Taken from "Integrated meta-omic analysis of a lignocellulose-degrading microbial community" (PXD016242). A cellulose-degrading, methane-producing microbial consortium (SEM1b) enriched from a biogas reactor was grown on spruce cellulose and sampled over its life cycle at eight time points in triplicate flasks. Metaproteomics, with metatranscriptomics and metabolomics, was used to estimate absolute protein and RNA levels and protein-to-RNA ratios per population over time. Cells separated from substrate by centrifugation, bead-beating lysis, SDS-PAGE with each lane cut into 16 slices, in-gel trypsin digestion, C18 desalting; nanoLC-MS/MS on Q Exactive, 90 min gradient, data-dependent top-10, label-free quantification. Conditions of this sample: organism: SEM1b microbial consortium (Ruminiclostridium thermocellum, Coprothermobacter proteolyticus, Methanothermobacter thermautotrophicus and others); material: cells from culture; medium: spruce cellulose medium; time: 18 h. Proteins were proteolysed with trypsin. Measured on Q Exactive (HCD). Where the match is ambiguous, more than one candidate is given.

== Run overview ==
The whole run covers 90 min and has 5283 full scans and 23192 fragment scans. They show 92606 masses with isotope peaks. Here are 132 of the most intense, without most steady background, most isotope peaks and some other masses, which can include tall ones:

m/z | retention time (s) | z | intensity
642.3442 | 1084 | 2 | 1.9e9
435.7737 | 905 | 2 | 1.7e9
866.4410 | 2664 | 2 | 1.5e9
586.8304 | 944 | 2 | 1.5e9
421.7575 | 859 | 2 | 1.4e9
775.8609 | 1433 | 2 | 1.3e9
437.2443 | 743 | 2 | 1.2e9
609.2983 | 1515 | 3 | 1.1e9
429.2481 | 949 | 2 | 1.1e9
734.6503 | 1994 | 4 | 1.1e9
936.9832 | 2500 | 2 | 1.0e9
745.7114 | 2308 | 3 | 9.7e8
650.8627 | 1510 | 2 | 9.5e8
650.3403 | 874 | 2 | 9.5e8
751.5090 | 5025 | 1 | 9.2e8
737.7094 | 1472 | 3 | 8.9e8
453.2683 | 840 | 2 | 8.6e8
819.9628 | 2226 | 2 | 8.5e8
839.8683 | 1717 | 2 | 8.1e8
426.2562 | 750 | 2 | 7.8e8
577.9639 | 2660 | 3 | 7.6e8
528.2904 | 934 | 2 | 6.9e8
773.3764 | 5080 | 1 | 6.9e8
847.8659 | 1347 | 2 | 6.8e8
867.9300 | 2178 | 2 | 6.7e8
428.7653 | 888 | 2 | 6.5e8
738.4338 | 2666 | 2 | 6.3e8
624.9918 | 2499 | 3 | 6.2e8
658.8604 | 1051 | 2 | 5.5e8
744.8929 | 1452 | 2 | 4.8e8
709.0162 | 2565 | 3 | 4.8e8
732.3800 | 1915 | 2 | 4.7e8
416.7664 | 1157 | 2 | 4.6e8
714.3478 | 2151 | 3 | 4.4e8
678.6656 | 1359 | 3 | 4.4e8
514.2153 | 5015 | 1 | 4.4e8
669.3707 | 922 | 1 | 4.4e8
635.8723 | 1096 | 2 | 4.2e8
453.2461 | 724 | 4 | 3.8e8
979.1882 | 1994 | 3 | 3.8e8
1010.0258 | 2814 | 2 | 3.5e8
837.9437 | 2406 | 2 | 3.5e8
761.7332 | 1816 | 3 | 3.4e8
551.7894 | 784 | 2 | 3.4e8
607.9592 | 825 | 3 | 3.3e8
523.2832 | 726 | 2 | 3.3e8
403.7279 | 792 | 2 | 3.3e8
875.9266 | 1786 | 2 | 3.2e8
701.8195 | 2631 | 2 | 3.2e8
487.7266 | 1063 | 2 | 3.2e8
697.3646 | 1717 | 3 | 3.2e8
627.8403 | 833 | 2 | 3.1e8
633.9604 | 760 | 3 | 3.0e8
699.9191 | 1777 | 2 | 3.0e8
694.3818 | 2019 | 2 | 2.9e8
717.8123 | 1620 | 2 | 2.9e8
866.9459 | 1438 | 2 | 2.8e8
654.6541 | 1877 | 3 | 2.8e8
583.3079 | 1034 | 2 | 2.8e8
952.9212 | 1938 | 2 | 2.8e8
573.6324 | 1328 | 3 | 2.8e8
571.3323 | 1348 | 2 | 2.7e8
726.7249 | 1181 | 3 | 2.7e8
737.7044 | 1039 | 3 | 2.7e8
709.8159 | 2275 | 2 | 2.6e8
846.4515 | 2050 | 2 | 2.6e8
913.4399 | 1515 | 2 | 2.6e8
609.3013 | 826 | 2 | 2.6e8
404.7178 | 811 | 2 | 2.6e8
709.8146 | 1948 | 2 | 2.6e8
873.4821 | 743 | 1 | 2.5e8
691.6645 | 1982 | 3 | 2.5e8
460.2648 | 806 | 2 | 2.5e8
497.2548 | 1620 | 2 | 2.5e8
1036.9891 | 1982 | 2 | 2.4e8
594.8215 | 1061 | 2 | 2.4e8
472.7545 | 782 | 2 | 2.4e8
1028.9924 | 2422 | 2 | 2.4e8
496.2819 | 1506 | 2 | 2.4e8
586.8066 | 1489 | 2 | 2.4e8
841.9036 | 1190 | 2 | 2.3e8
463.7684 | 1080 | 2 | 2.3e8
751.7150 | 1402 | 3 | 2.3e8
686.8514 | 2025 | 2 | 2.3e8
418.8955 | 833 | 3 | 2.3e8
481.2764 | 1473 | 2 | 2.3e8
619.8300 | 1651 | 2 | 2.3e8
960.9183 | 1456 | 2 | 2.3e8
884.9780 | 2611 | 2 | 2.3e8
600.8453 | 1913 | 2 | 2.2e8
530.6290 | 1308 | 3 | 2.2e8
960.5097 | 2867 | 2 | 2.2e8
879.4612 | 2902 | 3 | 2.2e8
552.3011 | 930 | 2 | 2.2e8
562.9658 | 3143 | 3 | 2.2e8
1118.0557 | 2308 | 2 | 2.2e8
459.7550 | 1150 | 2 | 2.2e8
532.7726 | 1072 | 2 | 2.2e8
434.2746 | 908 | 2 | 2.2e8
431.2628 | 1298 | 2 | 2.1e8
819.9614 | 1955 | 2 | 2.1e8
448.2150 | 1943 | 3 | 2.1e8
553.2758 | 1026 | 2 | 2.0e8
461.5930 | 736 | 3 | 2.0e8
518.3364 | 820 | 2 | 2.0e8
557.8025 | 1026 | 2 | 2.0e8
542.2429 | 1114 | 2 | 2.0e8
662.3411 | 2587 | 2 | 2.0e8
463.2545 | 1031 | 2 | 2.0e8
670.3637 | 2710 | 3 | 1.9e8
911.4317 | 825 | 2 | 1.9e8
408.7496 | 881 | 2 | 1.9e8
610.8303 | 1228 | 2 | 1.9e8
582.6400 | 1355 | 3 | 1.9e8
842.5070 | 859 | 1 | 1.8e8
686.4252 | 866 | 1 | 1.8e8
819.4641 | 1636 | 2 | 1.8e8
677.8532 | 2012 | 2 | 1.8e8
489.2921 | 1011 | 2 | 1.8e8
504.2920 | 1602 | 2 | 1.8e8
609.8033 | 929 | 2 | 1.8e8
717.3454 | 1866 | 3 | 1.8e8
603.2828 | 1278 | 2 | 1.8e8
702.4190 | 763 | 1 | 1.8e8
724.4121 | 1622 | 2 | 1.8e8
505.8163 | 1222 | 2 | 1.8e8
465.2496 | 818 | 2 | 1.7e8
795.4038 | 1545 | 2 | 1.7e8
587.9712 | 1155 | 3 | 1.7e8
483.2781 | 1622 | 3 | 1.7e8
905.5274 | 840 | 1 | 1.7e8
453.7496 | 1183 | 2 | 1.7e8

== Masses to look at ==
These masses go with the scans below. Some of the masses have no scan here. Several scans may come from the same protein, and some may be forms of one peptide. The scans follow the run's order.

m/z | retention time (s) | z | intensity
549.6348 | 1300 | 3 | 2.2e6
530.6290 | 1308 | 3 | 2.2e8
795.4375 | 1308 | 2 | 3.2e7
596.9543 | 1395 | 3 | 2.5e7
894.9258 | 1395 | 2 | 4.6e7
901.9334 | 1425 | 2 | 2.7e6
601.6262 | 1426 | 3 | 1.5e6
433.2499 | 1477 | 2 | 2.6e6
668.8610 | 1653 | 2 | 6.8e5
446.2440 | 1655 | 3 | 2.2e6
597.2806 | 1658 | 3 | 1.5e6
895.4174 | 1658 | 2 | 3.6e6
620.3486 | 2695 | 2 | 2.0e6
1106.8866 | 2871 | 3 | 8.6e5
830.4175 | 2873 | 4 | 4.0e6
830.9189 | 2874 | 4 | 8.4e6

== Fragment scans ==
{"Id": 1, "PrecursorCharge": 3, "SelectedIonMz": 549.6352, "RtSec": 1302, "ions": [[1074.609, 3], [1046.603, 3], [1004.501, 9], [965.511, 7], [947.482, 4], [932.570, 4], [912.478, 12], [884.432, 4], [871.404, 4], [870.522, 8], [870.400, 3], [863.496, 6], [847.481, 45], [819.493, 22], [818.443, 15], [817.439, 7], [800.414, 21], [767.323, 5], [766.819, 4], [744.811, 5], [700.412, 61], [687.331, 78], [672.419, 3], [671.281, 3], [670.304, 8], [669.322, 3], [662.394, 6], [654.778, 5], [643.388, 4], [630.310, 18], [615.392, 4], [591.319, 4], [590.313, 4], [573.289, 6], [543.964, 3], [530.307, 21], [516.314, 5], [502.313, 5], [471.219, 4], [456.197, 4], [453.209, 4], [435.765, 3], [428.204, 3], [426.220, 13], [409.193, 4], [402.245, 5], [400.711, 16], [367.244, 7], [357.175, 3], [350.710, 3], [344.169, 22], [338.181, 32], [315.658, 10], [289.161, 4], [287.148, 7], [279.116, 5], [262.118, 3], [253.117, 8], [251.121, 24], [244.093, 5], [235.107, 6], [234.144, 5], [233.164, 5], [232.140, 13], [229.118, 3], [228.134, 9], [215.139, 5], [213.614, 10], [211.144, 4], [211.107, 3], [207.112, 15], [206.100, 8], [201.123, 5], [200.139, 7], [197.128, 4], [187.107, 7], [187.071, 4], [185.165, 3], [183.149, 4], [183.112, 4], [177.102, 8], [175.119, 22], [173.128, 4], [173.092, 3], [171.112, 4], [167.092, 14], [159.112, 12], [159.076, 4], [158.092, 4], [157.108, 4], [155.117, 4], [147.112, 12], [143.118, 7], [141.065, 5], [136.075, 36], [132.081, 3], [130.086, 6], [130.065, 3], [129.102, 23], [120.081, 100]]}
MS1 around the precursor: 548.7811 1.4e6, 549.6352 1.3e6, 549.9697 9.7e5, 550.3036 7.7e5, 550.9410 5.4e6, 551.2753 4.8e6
Peak assignments:
120.081,Imm-F
136.075,Imm-Y
143.118,internal IG-CO
157.108,y1-H2O
158.092,y1-NH3
171.112,internal IG
175.119,y1
183.149,internal PL-CO
211.144,internal PL
213.614,y3 2+
228.134,internal LGG
232.140,y2
262.118,internal GGF
287.148,y4 2+
315.658,y5 2+
344.169,y6 2+
350.710,b6 2+
367.244,b3
400.711,y7 2+
409.193,y3-NH3
426.220,y3
456.197,internal GGFH(+57.02)
502.313,a4
530.307,b4
543.964,precursor-NH3 3+
573.289,y4
615.392,a5
630.310,y5
643.388,b5
670.304,y6-NH3
672.419,a6
687.331,y6
700.412,b6
800.414,y7
847.481,b7
947.482,y8
1004.501,y9
1074.609,b10
Possible sequences:
1. RPLYIGFLGGFH(+57.02)GR: 75%
Protein: 4-aminobutyrate aminotransferase (COPRO5265_1072, B5Y9D6, Coprothermobacter proteolyticus), if the peptide is right

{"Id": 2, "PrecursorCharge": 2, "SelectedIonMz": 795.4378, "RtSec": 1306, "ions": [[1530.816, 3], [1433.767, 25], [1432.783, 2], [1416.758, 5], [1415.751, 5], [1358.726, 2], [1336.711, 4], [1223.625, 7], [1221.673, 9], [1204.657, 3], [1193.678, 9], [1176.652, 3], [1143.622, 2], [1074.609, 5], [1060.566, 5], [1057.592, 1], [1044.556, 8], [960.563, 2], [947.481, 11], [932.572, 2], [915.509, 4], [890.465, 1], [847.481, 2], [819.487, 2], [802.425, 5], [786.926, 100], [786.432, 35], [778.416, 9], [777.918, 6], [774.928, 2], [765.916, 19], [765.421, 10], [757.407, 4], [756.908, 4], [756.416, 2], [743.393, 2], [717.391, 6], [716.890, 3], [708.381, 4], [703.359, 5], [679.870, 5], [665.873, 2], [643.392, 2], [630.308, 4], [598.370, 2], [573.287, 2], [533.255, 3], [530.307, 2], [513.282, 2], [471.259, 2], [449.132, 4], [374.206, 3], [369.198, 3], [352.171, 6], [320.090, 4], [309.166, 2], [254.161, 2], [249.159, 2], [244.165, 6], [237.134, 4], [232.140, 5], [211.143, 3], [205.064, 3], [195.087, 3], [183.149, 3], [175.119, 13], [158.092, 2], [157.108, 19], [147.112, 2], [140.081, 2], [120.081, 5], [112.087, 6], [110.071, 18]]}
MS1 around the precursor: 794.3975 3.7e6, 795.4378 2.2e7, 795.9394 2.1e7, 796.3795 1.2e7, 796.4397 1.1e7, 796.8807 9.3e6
Peak assignments:
110.071,Imm-H
112.087,Imm-R-NH3
120.081,Imm-F
157.108,y1-H2O
158.092,y1-NH3
175.119,y1
183.149,internal PL-CO
195.087,internal HG
211.143,internal PL
232.140,y2
237.134,b2-NH3
254.161,b2
352.171,y3-NH3
369.198,y3
374.206,internal PLY
513.282,b4-NH3
530.307,b4
573.287,y5
630.308,y6
643.392,b5
679.870,b12 2+
708.381,b13 2+
717.391,y13 2+
743.393,y7
786.432,precursor-H2O 2+
786.926,precursor-NH3 2+
819.487,a7
847.481,b7
890.465,y8
932.572,a8
947.481,y9
960.563,b8
1060.566,y10
1074.609,b10
1193.678,a11
1204.657,b11-NH3
1221.673,b11
1223.625,y11
1336.711,y12
1358.726,b12
1415.751,b13
1416.758,b13 iso1
1433.767,y13
Possible sequences:
1. RPLYIGFLGGFHGR: 99%
Protein: 4-aminobutyrate aminotransferase (COPRO5265_1072, B5Y9D6, Coprothermobacter proteolyticus)

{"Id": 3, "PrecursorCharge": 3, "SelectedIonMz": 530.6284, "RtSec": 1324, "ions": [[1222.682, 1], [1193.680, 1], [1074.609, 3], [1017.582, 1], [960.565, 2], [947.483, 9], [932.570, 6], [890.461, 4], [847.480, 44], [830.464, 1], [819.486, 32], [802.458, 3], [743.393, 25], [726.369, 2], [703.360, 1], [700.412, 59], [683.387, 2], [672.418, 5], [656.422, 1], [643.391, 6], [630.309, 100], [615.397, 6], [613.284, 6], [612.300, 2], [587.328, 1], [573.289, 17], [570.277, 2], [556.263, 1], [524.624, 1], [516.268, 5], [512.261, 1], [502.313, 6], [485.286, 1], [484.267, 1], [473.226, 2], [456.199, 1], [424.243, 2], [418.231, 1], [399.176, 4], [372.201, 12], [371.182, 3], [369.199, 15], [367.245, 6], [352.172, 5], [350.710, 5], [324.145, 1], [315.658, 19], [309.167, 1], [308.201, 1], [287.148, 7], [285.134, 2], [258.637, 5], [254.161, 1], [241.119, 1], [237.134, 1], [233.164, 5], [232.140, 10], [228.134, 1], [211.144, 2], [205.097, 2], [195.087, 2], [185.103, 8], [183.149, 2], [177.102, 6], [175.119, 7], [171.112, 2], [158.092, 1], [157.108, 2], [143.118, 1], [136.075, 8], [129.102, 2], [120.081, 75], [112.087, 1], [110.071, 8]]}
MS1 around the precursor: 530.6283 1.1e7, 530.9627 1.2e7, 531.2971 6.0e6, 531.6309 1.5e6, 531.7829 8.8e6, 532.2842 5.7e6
The same neutral mass as scan 2, at another charge and at about the same time. The peaks in common include that scan's y1, y2, y3, y5, y6, y7, y8 and y9.
Peak assignments:
110.071,Imm-H
112.087,Imm-R-NH3
120.081,Imm-F
136.075,Imm-Y
143.118,internal IG-CO
157.108,y1-H2O
158.092,y1-NH3
171.112,internal IG
175.119,y1
177.102,internal GF-CO
183.149,internal PL-CO
185.103,y3 2+
195.087,internal HG
205.097,internal GF
211.144,internal PL
228.134,internal LGG
232.140,y2
237.134,b2-NH3
254.161,b2
258.637,y4 2+
285.134,internal FH
287.148,y5 2+
315.658,y6 2+
350.710,b6 2+
352.172,y3-NH3
367.245,b3
369.199,y3
372.201,y7 2+
399.176,internal GGFH
424.243,b7 2+
516.268,y4
524.624,precursor-H2O 3+
556.263,y5-NH3
573.289,y5
613.284,y6-NH3
615.397,a5
630.309,y6
643.391,b5
672.418,a6
683.387,b6-NH3
700.412,b6
726.369,y7-NH3
743.393,y7
819.486,a7
847.480,b7
890.461,y8
932.570,a8
947.483,y9
960.565,b8
1017.582,b9
1074.609,b10
Possible sequences:
1. RPLYIGFLGGFHGR: 99%
Protein: 4-aminobutyrate aminotransferase (COPRO5265_1072, B5Y9D6, Coprothermobacter proteolyticus)

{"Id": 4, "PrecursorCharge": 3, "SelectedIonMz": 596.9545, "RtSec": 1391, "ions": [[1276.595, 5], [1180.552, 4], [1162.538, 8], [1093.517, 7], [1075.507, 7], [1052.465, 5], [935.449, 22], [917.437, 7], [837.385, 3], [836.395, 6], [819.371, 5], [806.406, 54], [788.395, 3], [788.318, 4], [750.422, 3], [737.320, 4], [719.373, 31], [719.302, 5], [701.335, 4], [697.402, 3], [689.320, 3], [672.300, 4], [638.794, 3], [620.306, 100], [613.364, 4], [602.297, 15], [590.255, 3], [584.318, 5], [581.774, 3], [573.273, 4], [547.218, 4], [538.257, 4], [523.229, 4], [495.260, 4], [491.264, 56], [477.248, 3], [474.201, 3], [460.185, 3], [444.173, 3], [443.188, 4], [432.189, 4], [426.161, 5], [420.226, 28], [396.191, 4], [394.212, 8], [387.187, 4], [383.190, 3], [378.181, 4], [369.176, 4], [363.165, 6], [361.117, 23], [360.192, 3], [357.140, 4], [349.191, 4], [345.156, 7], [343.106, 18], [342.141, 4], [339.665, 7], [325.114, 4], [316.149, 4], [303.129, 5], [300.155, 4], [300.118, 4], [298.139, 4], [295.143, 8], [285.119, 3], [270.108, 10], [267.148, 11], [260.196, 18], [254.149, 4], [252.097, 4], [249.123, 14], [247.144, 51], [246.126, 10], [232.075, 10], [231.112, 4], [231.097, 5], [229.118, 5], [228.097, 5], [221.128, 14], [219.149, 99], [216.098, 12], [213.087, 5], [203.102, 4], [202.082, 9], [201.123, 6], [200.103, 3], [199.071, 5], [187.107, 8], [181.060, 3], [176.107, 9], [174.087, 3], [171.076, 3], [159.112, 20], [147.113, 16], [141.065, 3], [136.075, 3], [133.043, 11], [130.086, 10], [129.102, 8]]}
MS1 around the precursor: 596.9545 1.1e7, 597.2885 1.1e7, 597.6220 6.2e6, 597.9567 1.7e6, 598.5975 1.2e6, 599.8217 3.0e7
Peak assignments:
129.102,y1-H2O
130.086,y1-NH3
133.043,Imm-C(cam)
147.113,y1
159.112,internal SV-CO
174.087,internal NS-CO
187.107,internal SV
201.123,internal VE-CO
202.082,internal NS
203.102,internal TE-CO
213.087,internal TE-H2O
216.098,internal TN
219.149,a2
221.128,internal FT-CO
229.118,internal VE
231.097,internal TE
231.112,internal FT-H2O
232.075,internal AC(+57.02)
247.144,b2
249.123,internal FT
260.196,y2
267.148,internal FF-CO
285.119,internal TNS-H2O
295.143,internal FF
298.139,internal ESV-H2O
300.155,internal VEA
303.129,internal TNS
316.149,internal ESV
343.106,internal EAC(+57.02)-H2O
345.156,internal AC(+57.02)I
360.192,y6 2+
361.117,internal EAC(+57.02)
363.165,internal FTN
378.181,internal FFT-H2O
387.187,internal SVEA
394.212,b3
396.191,internal FFT
420.226,y3
460.185,internal VEAC(+57.02)
474.201,internal EAC(+57.02)I
477.248,b4-H2O
491.264,y4
495.260,b4
538.257,y10-H2O 2+
581.774,y11-H2O 2+
602.297,y5-H2O
620.306,y5
638.794,y12-H2O 2+
689.320,y13-H2O 2+
719.373,y6
788.395,y7-H2O
806.406,y7
836.395,b8-H2O
917.437,y8-H2O
935.449,y8
1052.465,b10-H2O
1075.507,y10-H2O
1093.517,y10
1162.538,y11-H2O
1180.552,y11
Possible sequences:
1. VFFTNSGTESVEAC(+57.02)IK: 99%
Protein: 4-aminobutyrate aminotransferase (COPRO5265_1072, B5Y9D6, Coprothermobacter proteolyticus)

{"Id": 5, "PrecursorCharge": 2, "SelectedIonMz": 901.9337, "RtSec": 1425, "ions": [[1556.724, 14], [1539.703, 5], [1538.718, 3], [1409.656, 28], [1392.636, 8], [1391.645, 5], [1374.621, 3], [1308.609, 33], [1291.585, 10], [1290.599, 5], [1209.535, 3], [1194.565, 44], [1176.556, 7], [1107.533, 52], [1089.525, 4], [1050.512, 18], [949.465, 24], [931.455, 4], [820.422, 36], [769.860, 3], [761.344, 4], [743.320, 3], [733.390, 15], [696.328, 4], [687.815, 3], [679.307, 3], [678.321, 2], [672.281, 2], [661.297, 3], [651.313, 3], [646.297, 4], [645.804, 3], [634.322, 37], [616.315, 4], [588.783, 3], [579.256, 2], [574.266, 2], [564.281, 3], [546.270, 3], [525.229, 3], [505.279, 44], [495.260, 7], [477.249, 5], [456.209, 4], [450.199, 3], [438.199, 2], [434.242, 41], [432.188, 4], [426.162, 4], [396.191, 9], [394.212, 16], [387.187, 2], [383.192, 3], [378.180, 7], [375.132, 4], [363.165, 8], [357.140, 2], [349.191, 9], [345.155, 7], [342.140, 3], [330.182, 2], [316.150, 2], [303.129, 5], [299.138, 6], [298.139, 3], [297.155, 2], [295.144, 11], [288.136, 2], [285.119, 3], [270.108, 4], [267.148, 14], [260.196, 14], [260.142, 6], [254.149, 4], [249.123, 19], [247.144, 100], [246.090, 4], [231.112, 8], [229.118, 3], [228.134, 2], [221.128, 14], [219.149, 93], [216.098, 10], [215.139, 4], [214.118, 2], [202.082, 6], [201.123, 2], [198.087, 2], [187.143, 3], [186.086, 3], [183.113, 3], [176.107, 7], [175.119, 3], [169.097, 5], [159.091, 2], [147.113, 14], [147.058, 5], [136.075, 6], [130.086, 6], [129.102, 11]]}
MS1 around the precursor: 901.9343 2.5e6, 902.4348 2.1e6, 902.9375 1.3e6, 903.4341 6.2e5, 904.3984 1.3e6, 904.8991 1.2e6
Compared with scan 4, this peptide measures about 14.01 Da heavier. Recurring here: that scan's b2, b3, b4, y1 and y2. Moved by the same mass: that scan's y3 to 434.242, y4 to 505.279, y5 to 634.322, y6 to 733.390, y7 to 820.422.
Peak assignments:
129.102,y1-H2O
130.086,y1-NH3
147.113,y1
198.087,internal TN-H2O
201.123,internal VE-CO
202.082,internal NS
216.098,internal TN
219.149,a2
221.128,internal FT-CO
229.118,internal VE
231.112,internal FT-H2O
246.090,internal AC(+71.04)
247.144,b2
249.123,internal FT
260.142,internal C(+71.04)I-CO
260.196,y2
267.148,internal FF-CO
285.119,internal TNS-H2O
288.136,internal C(+71.04)I
295.144,internal FF
298.139,internal ESV-H2O
303.129,internal TNS
316.150,internal ESV
345.155,internal FTN-H2O
363.165,internal FTN
375.132,internal EAC(+71.04)
378.180,internal FFT-H2O
387.187,internal SVEA
394.212,b3
396.191,internal FFT
434.242,y3
450.199,internal FTNS
477.249,b4-H2O
495.260,b4
505.279,y4
588.783,y11-H2O 2+
616.315,y5-H2O
634.322,y5
645.804,y12-H2O 2+
646.297,y12-NH3 2+
678.321,b6-H2O
679.307,b6-NH3
696.328,b6
733.390,y6
769.860,y14-H2O 2+
820.422,y7
931.455,y8-H2O
949.465,y8
1050.512,y9
1089.525,y10-H2O
1107.533,y10
1176.556,y11-H2O
1194.565,y11
1290.599,y12-H2O
1291.585,y12-NH3
1308.609,y12
1391.645,y13-H2O
1392.636,y13-NH3
1409.656,y13
1538.718,y14-H2O
1539.703,y14-NH3
1556.724,y14
Possible sequences:
1. VFFTNSGTESVEAC(+71.04)IK: 90%
Protein: 4-aminobutyrate aminotransferase (COPRO5265_1072, B5Y9D6, Coprothermobacter proteolyticus)

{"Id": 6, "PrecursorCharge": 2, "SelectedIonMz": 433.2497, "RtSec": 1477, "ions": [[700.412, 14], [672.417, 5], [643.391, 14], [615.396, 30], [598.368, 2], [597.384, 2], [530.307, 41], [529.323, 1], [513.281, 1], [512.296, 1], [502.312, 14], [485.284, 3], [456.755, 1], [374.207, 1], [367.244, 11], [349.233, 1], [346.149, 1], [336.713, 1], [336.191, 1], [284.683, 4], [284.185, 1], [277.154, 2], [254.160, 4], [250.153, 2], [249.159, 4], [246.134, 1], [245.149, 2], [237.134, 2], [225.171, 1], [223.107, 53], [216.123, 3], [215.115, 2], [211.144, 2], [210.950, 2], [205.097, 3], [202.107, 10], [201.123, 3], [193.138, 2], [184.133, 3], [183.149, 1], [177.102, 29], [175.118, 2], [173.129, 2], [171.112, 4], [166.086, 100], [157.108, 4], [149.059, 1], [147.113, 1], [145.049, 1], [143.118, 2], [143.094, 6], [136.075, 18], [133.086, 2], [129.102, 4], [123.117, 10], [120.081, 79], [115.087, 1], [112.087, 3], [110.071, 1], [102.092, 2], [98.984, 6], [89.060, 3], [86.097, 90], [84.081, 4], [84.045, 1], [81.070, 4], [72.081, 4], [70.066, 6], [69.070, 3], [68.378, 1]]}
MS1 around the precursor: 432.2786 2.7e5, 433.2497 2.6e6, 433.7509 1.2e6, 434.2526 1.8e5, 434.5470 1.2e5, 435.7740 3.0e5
Compared with scan 2, this peptide measures about 724.38 Da lighter. Recurring here: that scan's b2, b4 and b5. Shifted by that mass: scan 2's y8 to 166.086 (y1 here), y9 to 223.107 (y2 here), y10 to 336.191 (y3 here).
Peak assignments:
70.066,Imm-P
86.097,Imm-L/I
112.087,Imm-R-NH3
120.081,Imm-F
136.075,Imm-Y
143.118,internal IG-CO
166.086,y1
171.112,internal IG
183.149,internal PL-CO
205.097,y2-H2O
211.144,internal PL
223.107,y2
237.134,b2-NH3
249.159,internal LY-CO
254.160,b2
277.154,internal LY
336.191,y3
349.233,b3-H2O
367.244,b3
374.207,internal PLY
502.312,a4
512.296,b4-H2O
513.281,b4-NH3
530.307,b4
615.396,a5
643.391,b5
672.417,a6
700.412,b6
Possible sequences:
1. RPLYIGF: 95%
Protein: 4-aminobutyrate aminotransferase (COPRO5265_1072, B5Y9D6, Coprothermobacter proteolyticus)

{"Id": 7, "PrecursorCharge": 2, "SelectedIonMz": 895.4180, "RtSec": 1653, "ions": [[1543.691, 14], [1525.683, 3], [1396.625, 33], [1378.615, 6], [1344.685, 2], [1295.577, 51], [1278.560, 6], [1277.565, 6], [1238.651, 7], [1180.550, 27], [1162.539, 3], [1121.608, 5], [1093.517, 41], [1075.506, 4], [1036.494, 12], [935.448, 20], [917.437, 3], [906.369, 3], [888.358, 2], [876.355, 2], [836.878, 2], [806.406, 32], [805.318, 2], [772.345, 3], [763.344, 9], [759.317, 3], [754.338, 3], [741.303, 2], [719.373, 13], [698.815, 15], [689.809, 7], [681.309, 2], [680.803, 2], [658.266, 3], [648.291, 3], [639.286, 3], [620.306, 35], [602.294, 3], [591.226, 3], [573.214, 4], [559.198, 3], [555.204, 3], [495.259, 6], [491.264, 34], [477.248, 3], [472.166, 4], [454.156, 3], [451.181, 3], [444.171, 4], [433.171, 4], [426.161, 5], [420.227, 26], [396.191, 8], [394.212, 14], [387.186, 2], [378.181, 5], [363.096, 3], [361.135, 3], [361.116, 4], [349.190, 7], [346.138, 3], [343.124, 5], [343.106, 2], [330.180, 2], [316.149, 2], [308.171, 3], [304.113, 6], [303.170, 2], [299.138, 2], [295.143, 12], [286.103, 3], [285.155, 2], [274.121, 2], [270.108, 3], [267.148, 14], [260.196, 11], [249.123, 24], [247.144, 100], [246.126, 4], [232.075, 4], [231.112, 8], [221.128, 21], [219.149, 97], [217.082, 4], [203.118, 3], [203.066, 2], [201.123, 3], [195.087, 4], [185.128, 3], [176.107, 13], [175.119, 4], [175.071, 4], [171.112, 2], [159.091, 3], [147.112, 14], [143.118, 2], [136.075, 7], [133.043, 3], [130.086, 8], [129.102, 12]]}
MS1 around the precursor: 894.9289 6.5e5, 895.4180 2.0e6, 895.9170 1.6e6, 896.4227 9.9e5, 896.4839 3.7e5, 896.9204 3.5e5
Relative to scan 4, this peptide measures about 0.98 Da heavier. Recurring here: that scan's y3, y4, y5, y6, y7, y8, y10 and y11.
Peak assignments:
129.102,y1-H2O
130.086,y1-NH3
133.043,Imm-C(cam)
147.112,y1
175.071,internal N(+0.98)S-CO
203.066,internal N(+0.98)S
217.082,internal TN(+0.98)
219.149,a2
221.128,internal FT-CO
231.112,internal FT-H2O
232.075,internal AC(+57.02)
246.126,internal C(+57.02)I-CO
247.144,b2
249.123,internal FT
260.196,y2
267.148,internal FF-CO
274.121,internal C(+57.02)I
286.103,internal TN(+0.98)S-H2O
295.143,internal FF
304.113,internal TN(+0.98)S
316.149,internal ESV
343.106,internal EAC(+57.02)-H2O
361.116,internal EAC(+57.02)
361.135,internal TN(+0.98)SG
378.181,internal FFT-H2O
387.186,internal SVEA
394.212,b3
396.191,internal FFT
420.227,y3
451.181,internal FTN(+0.98)S
477.248,b4-H2O
491.264,y4
495.259,b4
602.294,y5-H2O
620.306,y5
639.286,y12-H2O 2+
648.291,y12 2+
689.809,y13-H2O 2+
698.815,y13 2+
719.373,y6
754.338,b7
763.344,y14-H2O 2+
772.345,y14 2+
806.406,y7
836.878,y15-H2O 2+
917.437,y8-H2O
935.448,y8
1036.494,y9
1075.506,y10-H2O
1093.517,y10
1162.539,y11-H2O
1180.550,y11
1277.565,y12-H2O
1278.560,y12-NH3
1295.577,y12
1378.615,y13-H2O
1396.625,y13
1525.683,y14-H2O
1543.691,y14
Possible sequences:
1. VFFTN(+0.98)SGTESVEAC(+57.02)IK: 99%
Protein: 4-aminobutyrate aminotransferase (COPRO5265_1072, B5Y9D6, Coprothermobacter proteolyticus)

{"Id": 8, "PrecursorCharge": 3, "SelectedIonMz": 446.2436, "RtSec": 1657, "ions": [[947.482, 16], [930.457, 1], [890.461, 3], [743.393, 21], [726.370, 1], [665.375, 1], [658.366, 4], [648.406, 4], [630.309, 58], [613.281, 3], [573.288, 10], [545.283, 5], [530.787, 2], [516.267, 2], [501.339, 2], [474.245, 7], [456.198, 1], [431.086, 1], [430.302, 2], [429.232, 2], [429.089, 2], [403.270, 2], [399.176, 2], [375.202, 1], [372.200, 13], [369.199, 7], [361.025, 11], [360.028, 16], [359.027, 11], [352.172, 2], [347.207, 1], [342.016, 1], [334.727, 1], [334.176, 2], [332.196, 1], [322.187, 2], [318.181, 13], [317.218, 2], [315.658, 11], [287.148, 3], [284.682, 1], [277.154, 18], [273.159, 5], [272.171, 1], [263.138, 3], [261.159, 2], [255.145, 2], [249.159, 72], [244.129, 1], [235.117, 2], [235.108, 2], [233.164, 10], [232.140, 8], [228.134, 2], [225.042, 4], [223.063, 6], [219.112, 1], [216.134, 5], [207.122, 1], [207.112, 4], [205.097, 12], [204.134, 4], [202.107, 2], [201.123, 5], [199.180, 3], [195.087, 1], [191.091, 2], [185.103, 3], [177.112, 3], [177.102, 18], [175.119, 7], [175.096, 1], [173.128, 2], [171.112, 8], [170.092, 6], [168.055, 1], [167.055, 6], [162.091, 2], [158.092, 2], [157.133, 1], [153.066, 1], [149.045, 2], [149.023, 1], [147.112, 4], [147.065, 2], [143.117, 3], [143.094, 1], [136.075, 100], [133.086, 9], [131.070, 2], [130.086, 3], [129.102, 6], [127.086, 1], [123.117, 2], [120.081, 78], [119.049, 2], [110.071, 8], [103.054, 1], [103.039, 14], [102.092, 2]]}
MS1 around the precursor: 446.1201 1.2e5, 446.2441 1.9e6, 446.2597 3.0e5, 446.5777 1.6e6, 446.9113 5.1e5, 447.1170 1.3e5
Against scan 2, this peptide measures about 253.15 Da lighter. The peaks in common include scan 2's y1, y2, y3, y5, y6, y7, y8 and y9. Shifted by that mass: that scan's b4 to 277.154 (b2 here).
Peak assignments:
110.071,Imm-H
120.081,Imm-F
136.075,Imm-Y
143.117,internal IG-CO
158.092,y1-NH3
171.112,internal IG
175.119,y1
177.102,internal GF-CO
185.103,y3 2+
195.087,internal HG
205.097,internal GF
228.134,internal LGG
232.140,y2
233.164,internal FL-CO
249.159,a2
261.159,internal FL
277.154,b2
287.148,y5 2+
315.658,y6 2+
318.181,internal IGF
334.176,internal YIG
352.172,y3-NH3
369.199,y3
372.200,y7 2+
375.202,internal GFLG
399.176,internal GGFH
474.245,y9 2+
516.267,y4
530.787,y10 2+
573.288,y5
613.281,y6-NH3
630.309,y6
726.370,y7-NH3
743.393,y7
890.461,y8
930.457,y9-NH3
947.482,y9
Possible sequences:
1. LYIGFLGGFHGR: 99%
Protein: 4-aminobutyrate aminotransferase (COPRO5265_1072, B5Y9D6, Coprothermobacter proteolyticus)

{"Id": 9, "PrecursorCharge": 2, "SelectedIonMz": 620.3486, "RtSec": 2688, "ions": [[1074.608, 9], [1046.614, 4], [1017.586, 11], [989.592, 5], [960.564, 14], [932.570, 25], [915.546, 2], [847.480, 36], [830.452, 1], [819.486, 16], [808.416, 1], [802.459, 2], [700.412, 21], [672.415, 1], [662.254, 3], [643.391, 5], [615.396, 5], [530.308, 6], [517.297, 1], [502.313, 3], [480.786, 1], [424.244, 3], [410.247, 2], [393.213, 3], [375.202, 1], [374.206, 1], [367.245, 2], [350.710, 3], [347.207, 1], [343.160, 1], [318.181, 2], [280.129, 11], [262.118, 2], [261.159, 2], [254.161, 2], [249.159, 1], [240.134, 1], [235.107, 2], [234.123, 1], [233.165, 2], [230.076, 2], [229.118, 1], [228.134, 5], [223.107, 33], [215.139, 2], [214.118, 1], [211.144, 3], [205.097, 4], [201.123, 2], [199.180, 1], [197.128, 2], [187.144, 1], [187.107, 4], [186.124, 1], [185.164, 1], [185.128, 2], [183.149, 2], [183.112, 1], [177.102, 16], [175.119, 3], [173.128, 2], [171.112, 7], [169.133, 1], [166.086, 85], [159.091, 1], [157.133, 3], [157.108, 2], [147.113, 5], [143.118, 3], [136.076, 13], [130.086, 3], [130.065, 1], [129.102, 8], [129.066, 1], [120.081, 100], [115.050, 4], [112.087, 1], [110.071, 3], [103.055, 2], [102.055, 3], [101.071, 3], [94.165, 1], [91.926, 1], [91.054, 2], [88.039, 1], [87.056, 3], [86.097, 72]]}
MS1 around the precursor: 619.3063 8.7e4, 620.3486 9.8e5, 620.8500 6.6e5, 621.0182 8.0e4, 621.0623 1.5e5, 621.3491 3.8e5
Relative to scan 2, this peptide measures about 350.18 Da lighter. Recurring here: that scan's b2, b4, b5, b7, b8 and b10. Shifted by that mass: scan 2's y5 to 223.107 (y2 here), y6 to 280.129 (y3 here), y7 to 393.213 (y4 here).
Peak assignments:
86.097,Imm-L/I
87.056,internal GG-CO
112.087,Imm-R-NH3
115.050,internal GG
120.081,Imm-F
136.076,Imm-Y
143.118,internal IG-CO
166.086,y1
171.112,internal IG
183.149,internal PL-CO
205.097,y2-H2O
211.144,internal PL
223.107,y2
228.134,internal LGG
233.165,internal FL-CO
254.161,b2
261.159,internal FL
262.118,y3-H2O
280.129,y3
318.181,internal IGF
350.710,b6 2+
367.245,b3
374.206,internal PLY
375.202,y4-H2O
393.213,y4
424.244,b7 2+
480.786,b8 2+
502.313,a4
530.308,b4
615.396,a5
643.391,b5
672.415,a6
700.412,b6
819.486,a7
830.452,b7-NH3
847.480,b7
932.570,a8
960.564,b8
989.592,a9
1017.586,b9
1046.614,a10
1074.608,b10
Possible sequences:
1. RPLYIGFLGGF: 99%
Protein: 4-aminobutyrate aminotransferase (COPRO5265_1072, B5Y9D6, Coprothermobacter proteolyticus)

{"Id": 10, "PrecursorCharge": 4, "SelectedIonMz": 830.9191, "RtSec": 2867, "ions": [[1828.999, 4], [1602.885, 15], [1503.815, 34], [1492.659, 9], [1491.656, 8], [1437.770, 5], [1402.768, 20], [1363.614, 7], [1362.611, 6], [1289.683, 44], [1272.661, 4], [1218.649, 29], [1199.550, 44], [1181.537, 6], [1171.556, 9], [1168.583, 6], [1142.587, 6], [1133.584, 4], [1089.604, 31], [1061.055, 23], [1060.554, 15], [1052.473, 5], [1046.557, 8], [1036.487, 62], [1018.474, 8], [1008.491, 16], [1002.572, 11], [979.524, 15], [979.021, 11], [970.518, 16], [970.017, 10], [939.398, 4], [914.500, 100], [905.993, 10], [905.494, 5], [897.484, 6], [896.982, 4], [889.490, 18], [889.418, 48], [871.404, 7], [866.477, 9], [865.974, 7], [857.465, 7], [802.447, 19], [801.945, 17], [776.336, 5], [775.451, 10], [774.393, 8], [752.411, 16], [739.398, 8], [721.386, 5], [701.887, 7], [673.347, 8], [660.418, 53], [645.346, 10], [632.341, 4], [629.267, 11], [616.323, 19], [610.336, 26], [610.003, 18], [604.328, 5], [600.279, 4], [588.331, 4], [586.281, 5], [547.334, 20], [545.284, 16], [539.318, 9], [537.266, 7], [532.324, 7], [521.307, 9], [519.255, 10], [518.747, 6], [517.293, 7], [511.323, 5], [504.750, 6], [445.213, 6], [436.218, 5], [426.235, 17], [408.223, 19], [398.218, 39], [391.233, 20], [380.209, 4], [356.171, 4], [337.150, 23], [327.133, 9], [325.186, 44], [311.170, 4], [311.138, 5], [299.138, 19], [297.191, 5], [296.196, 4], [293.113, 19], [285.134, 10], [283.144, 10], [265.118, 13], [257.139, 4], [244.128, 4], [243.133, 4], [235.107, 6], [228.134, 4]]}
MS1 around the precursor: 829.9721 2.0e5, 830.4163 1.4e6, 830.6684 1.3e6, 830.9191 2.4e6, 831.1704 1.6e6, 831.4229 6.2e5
Peak assignments:
228.134,internal QV
257.139,internal HF-CO
265.118,internal YE-CO
283.144,internal FY-CO
285.134,internal HF
293.113,internal YE
299.138,internal YY-CO
311.138,internal FY
325.186,internal PQV
327.133,internal YY
356.171,internal HFA
380.209,b3-H2O
391.233,y3
398.218,b3
426.235,internal PQVT
445.213,b8 2+
517.293,a4
518.747,b9 2+
539.318,internal PQVTL
545.284,b4
547.334,y4
588.331,a5
600.279,b10 2+
610.003,y16 3+
610.336,y16 3+ iso1
616.323,b5
645.346,y11 2+
660.418,y5
673.347,b6
701.887,y12 2+
752.411,y13 2+
774.393,b7
775.451,y6
801.945,y14 2+
802.447,y14 2+ iso1
857.465,y15-NH3 2+
865.974,y15 2+
866.477,y15 2+ iso1
871.404,b8-H2O
889.418,b8
889.490,y7
905.494,y16-H2O 2+
905.993,y16-NH3 2+
914.500,y16 2+
970.017,y17-H2O 2+
970.518,y17-H2O 2+ iso1
979.021,y17 2+
979.524,y17 2+ iso1
1002.572,y8
1008.491,a9
1018.474,b9-H2O
1036.487,b9
1060.554,y18 2+
1061.055,y18 2+ iso1
1089.604,y9
1171.556,a10
1181.537,b10-H2O
1199.550,b10
1218.649,y10
1272.661,y11-NH3
1289.683,y11
1362.611,b11
1363.614,b11 iso1
1402.768,y12
1491.656,b12
1492.659,b12 iso1
1503.815,y13
1602.885,y14
Possible sequences:
1. FLHFAGTDFYYEPQVTLAESLNDIRPFK selected as M+2: 99%
Protein: 4-aminobutyrate aminotransferase (COPRO5265_1072, B5Y9D6, Coprothermobacter proteolyticus)

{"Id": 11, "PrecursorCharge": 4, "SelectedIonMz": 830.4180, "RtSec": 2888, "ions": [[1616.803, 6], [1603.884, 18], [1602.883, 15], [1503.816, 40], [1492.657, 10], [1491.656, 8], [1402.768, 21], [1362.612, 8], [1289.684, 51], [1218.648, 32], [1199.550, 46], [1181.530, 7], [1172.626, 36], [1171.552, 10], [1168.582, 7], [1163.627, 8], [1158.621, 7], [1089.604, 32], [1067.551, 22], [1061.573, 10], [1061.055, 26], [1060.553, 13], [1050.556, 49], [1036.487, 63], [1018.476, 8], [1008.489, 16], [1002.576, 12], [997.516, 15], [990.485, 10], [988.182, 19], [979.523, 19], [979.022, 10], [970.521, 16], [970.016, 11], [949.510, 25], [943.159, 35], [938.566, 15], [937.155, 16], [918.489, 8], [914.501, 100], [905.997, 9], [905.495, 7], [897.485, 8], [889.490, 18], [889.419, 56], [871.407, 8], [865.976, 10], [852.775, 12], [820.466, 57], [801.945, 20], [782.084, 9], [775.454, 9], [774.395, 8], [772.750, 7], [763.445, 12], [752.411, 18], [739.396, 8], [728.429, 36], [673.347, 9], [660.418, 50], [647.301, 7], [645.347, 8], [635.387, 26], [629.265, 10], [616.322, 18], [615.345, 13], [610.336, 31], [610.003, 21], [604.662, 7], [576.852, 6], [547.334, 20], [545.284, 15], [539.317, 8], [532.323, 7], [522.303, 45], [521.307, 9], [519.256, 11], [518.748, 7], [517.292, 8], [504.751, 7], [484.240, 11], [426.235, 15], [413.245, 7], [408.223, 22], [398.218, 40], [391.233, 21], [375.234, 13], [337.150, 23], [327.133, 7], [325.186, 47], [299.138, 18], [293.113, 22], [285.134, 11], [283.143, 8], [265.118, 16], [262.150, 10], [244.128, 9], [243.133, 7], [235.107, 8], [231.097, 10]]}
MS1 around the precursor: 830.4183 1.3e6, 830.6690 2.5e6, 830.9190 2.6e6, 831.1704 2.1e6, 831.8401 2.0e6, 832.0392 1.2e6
Peak assignments:
265.118,internal YE-CO
285.134,internal HF
293.113,internal YE
299.138,internal YY-CO
325.186,internal PQV
327.133,internal YY
391.233,y3
398.218,b3
426.235,internal PQVT
517.292,a4
518.748,b9 2+
539.317,internal PQVTL
545.284,b4
547.334,y4
610.003,y16 3+
610.336,y16 3+ iso1
616.322,b5
645.347,y11 2+
660.418,y5
673.347,b6
752.411,y13 2+
774.395,b7
801.945,y14 2+
865.976,y15 2+
871.407,b8-H2O
889.419,b8
889.490,y7
905.495,y16-H2O 2+
905.997,y16-H2O 2+ iso1
914.501,y16 2+
970.016,y17-H2O 2+
970.521,y17-H2O 2+ iso1
979.022,y17 2+
979.523,y17 2+ iso1
1002.576,y8
1008.489,a9
1018.476,b9-H2O
1036.487,b9
1060.553,y18 2+
1061.055,y18 2+ iso1
1089.604,y9
1171.552,a10
1181.530,b10-H2O
1199.550,b10
1218.648,y10
1289.684,y11
1362.612,b11
1402.768,y12
1491.656,b12
1492.657,b12 iso1
1503.816,y13
1602.883,y14
1603.884,y14 iso1
Possible sequences:
1. FLHFAGTDFYYEPQVTLAESLNDIRPFK: 99%
Protein: 4-aminobutyrate aminotransferase (COPRO5265_1072, B5Y9D6, Coprothermobacter proteolyticus)

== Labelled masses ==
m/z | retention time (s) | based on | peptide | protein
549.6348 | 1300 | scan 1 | RPLYIGFLGGFH(+57.02)GR (uncertain) | 4-aminobutyrate aminotransferase (B5Y9D6), if the peptide is right
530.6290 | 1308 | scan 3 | RPLYIGFLGGFHGR | 4-aminobutyrate aminotransferase (B5Y9D6)
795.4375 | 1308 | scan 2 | RPLYIGFLGGFHGR | 4-aminobutyrate aminotransferase (B5Y9D6)
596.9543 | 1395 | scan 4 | VFFTNSGTESVEAC(+57.02)IK | 4-aminobutyrate aminotransferase (B5Y9D6)
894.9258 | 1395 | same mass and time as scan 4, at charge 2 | VFFTNSGTESVEAC(+57.02)IK | 4-aminobutyrate aminotransferase (B5Y9D6)
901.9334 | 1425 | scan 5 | VFFTNSGTESVEAC(+71.04)IK | 4-aminobutyrate aminotransferase (B5Y9D6)
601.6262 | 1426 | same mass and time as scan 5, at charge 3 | VFFTNSGTESVEAC(+71.04)IK | 4-aminobutyrate aminotransferase (B5Y9D6)
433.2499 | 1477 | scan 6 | RPLYIGF | 4-aminobutyrate aminotransferase (B5Y9D6)
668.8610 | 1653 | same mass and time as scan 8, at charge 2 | LYIGFLGGFHGR | 4-aminobutyrate aminotransferase (B5Y9D6)
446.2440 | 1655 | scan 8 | LYIGFLGGFHGR | 4-aminobutyrate aminotransferase (B5Y9D6)
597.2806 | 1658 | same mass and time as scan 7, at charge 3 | VFFTN(+0.98)SGTESVEAC(+57.02)IK | 4-aminobutyrate aminotransferase (B5Y9D6)
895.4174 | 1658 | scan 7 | VFFTN(+0.98)SGTESVEAC(+57.02)IK | 4-aminobutyrate aminotransferase (B5Y9D6)
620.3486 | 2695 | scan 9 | RPLYIGFLGGF | 4-aminobutyrate aminotransferase (B5Y9D6)
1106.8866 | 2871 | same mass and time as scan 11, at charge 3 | FLHFAGTDFYYEPQVTLAESLNDIRPFK | 4-aminobutyrate aminotransferase (B5Y9D6)
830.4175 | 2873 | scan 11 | FLHFAGTDFYYEPQVTLAESLNDIRPFK | 4-aminobutyrate aminotransferase (B5Y9D6)
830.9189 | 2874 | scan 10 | FLHFAGTDFYYEPQVTLAESLNDIRPFK selected as M+2 | 4-aminobutyrate aminotransferase (B5Y9D6)

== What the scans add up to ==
- Scans 2, 3, 4, 5, 6, 7, 8, 9, 10 and 11: 6 peptides of 4-aminobutyrate aminotransferase (COPRO5265_1072, B5Y9D6, Coprothermobacter proteolyticus). These scans cover residues 84-111, 116-131 and 139-152 of its 440 residues. Scan 1 may belong here too.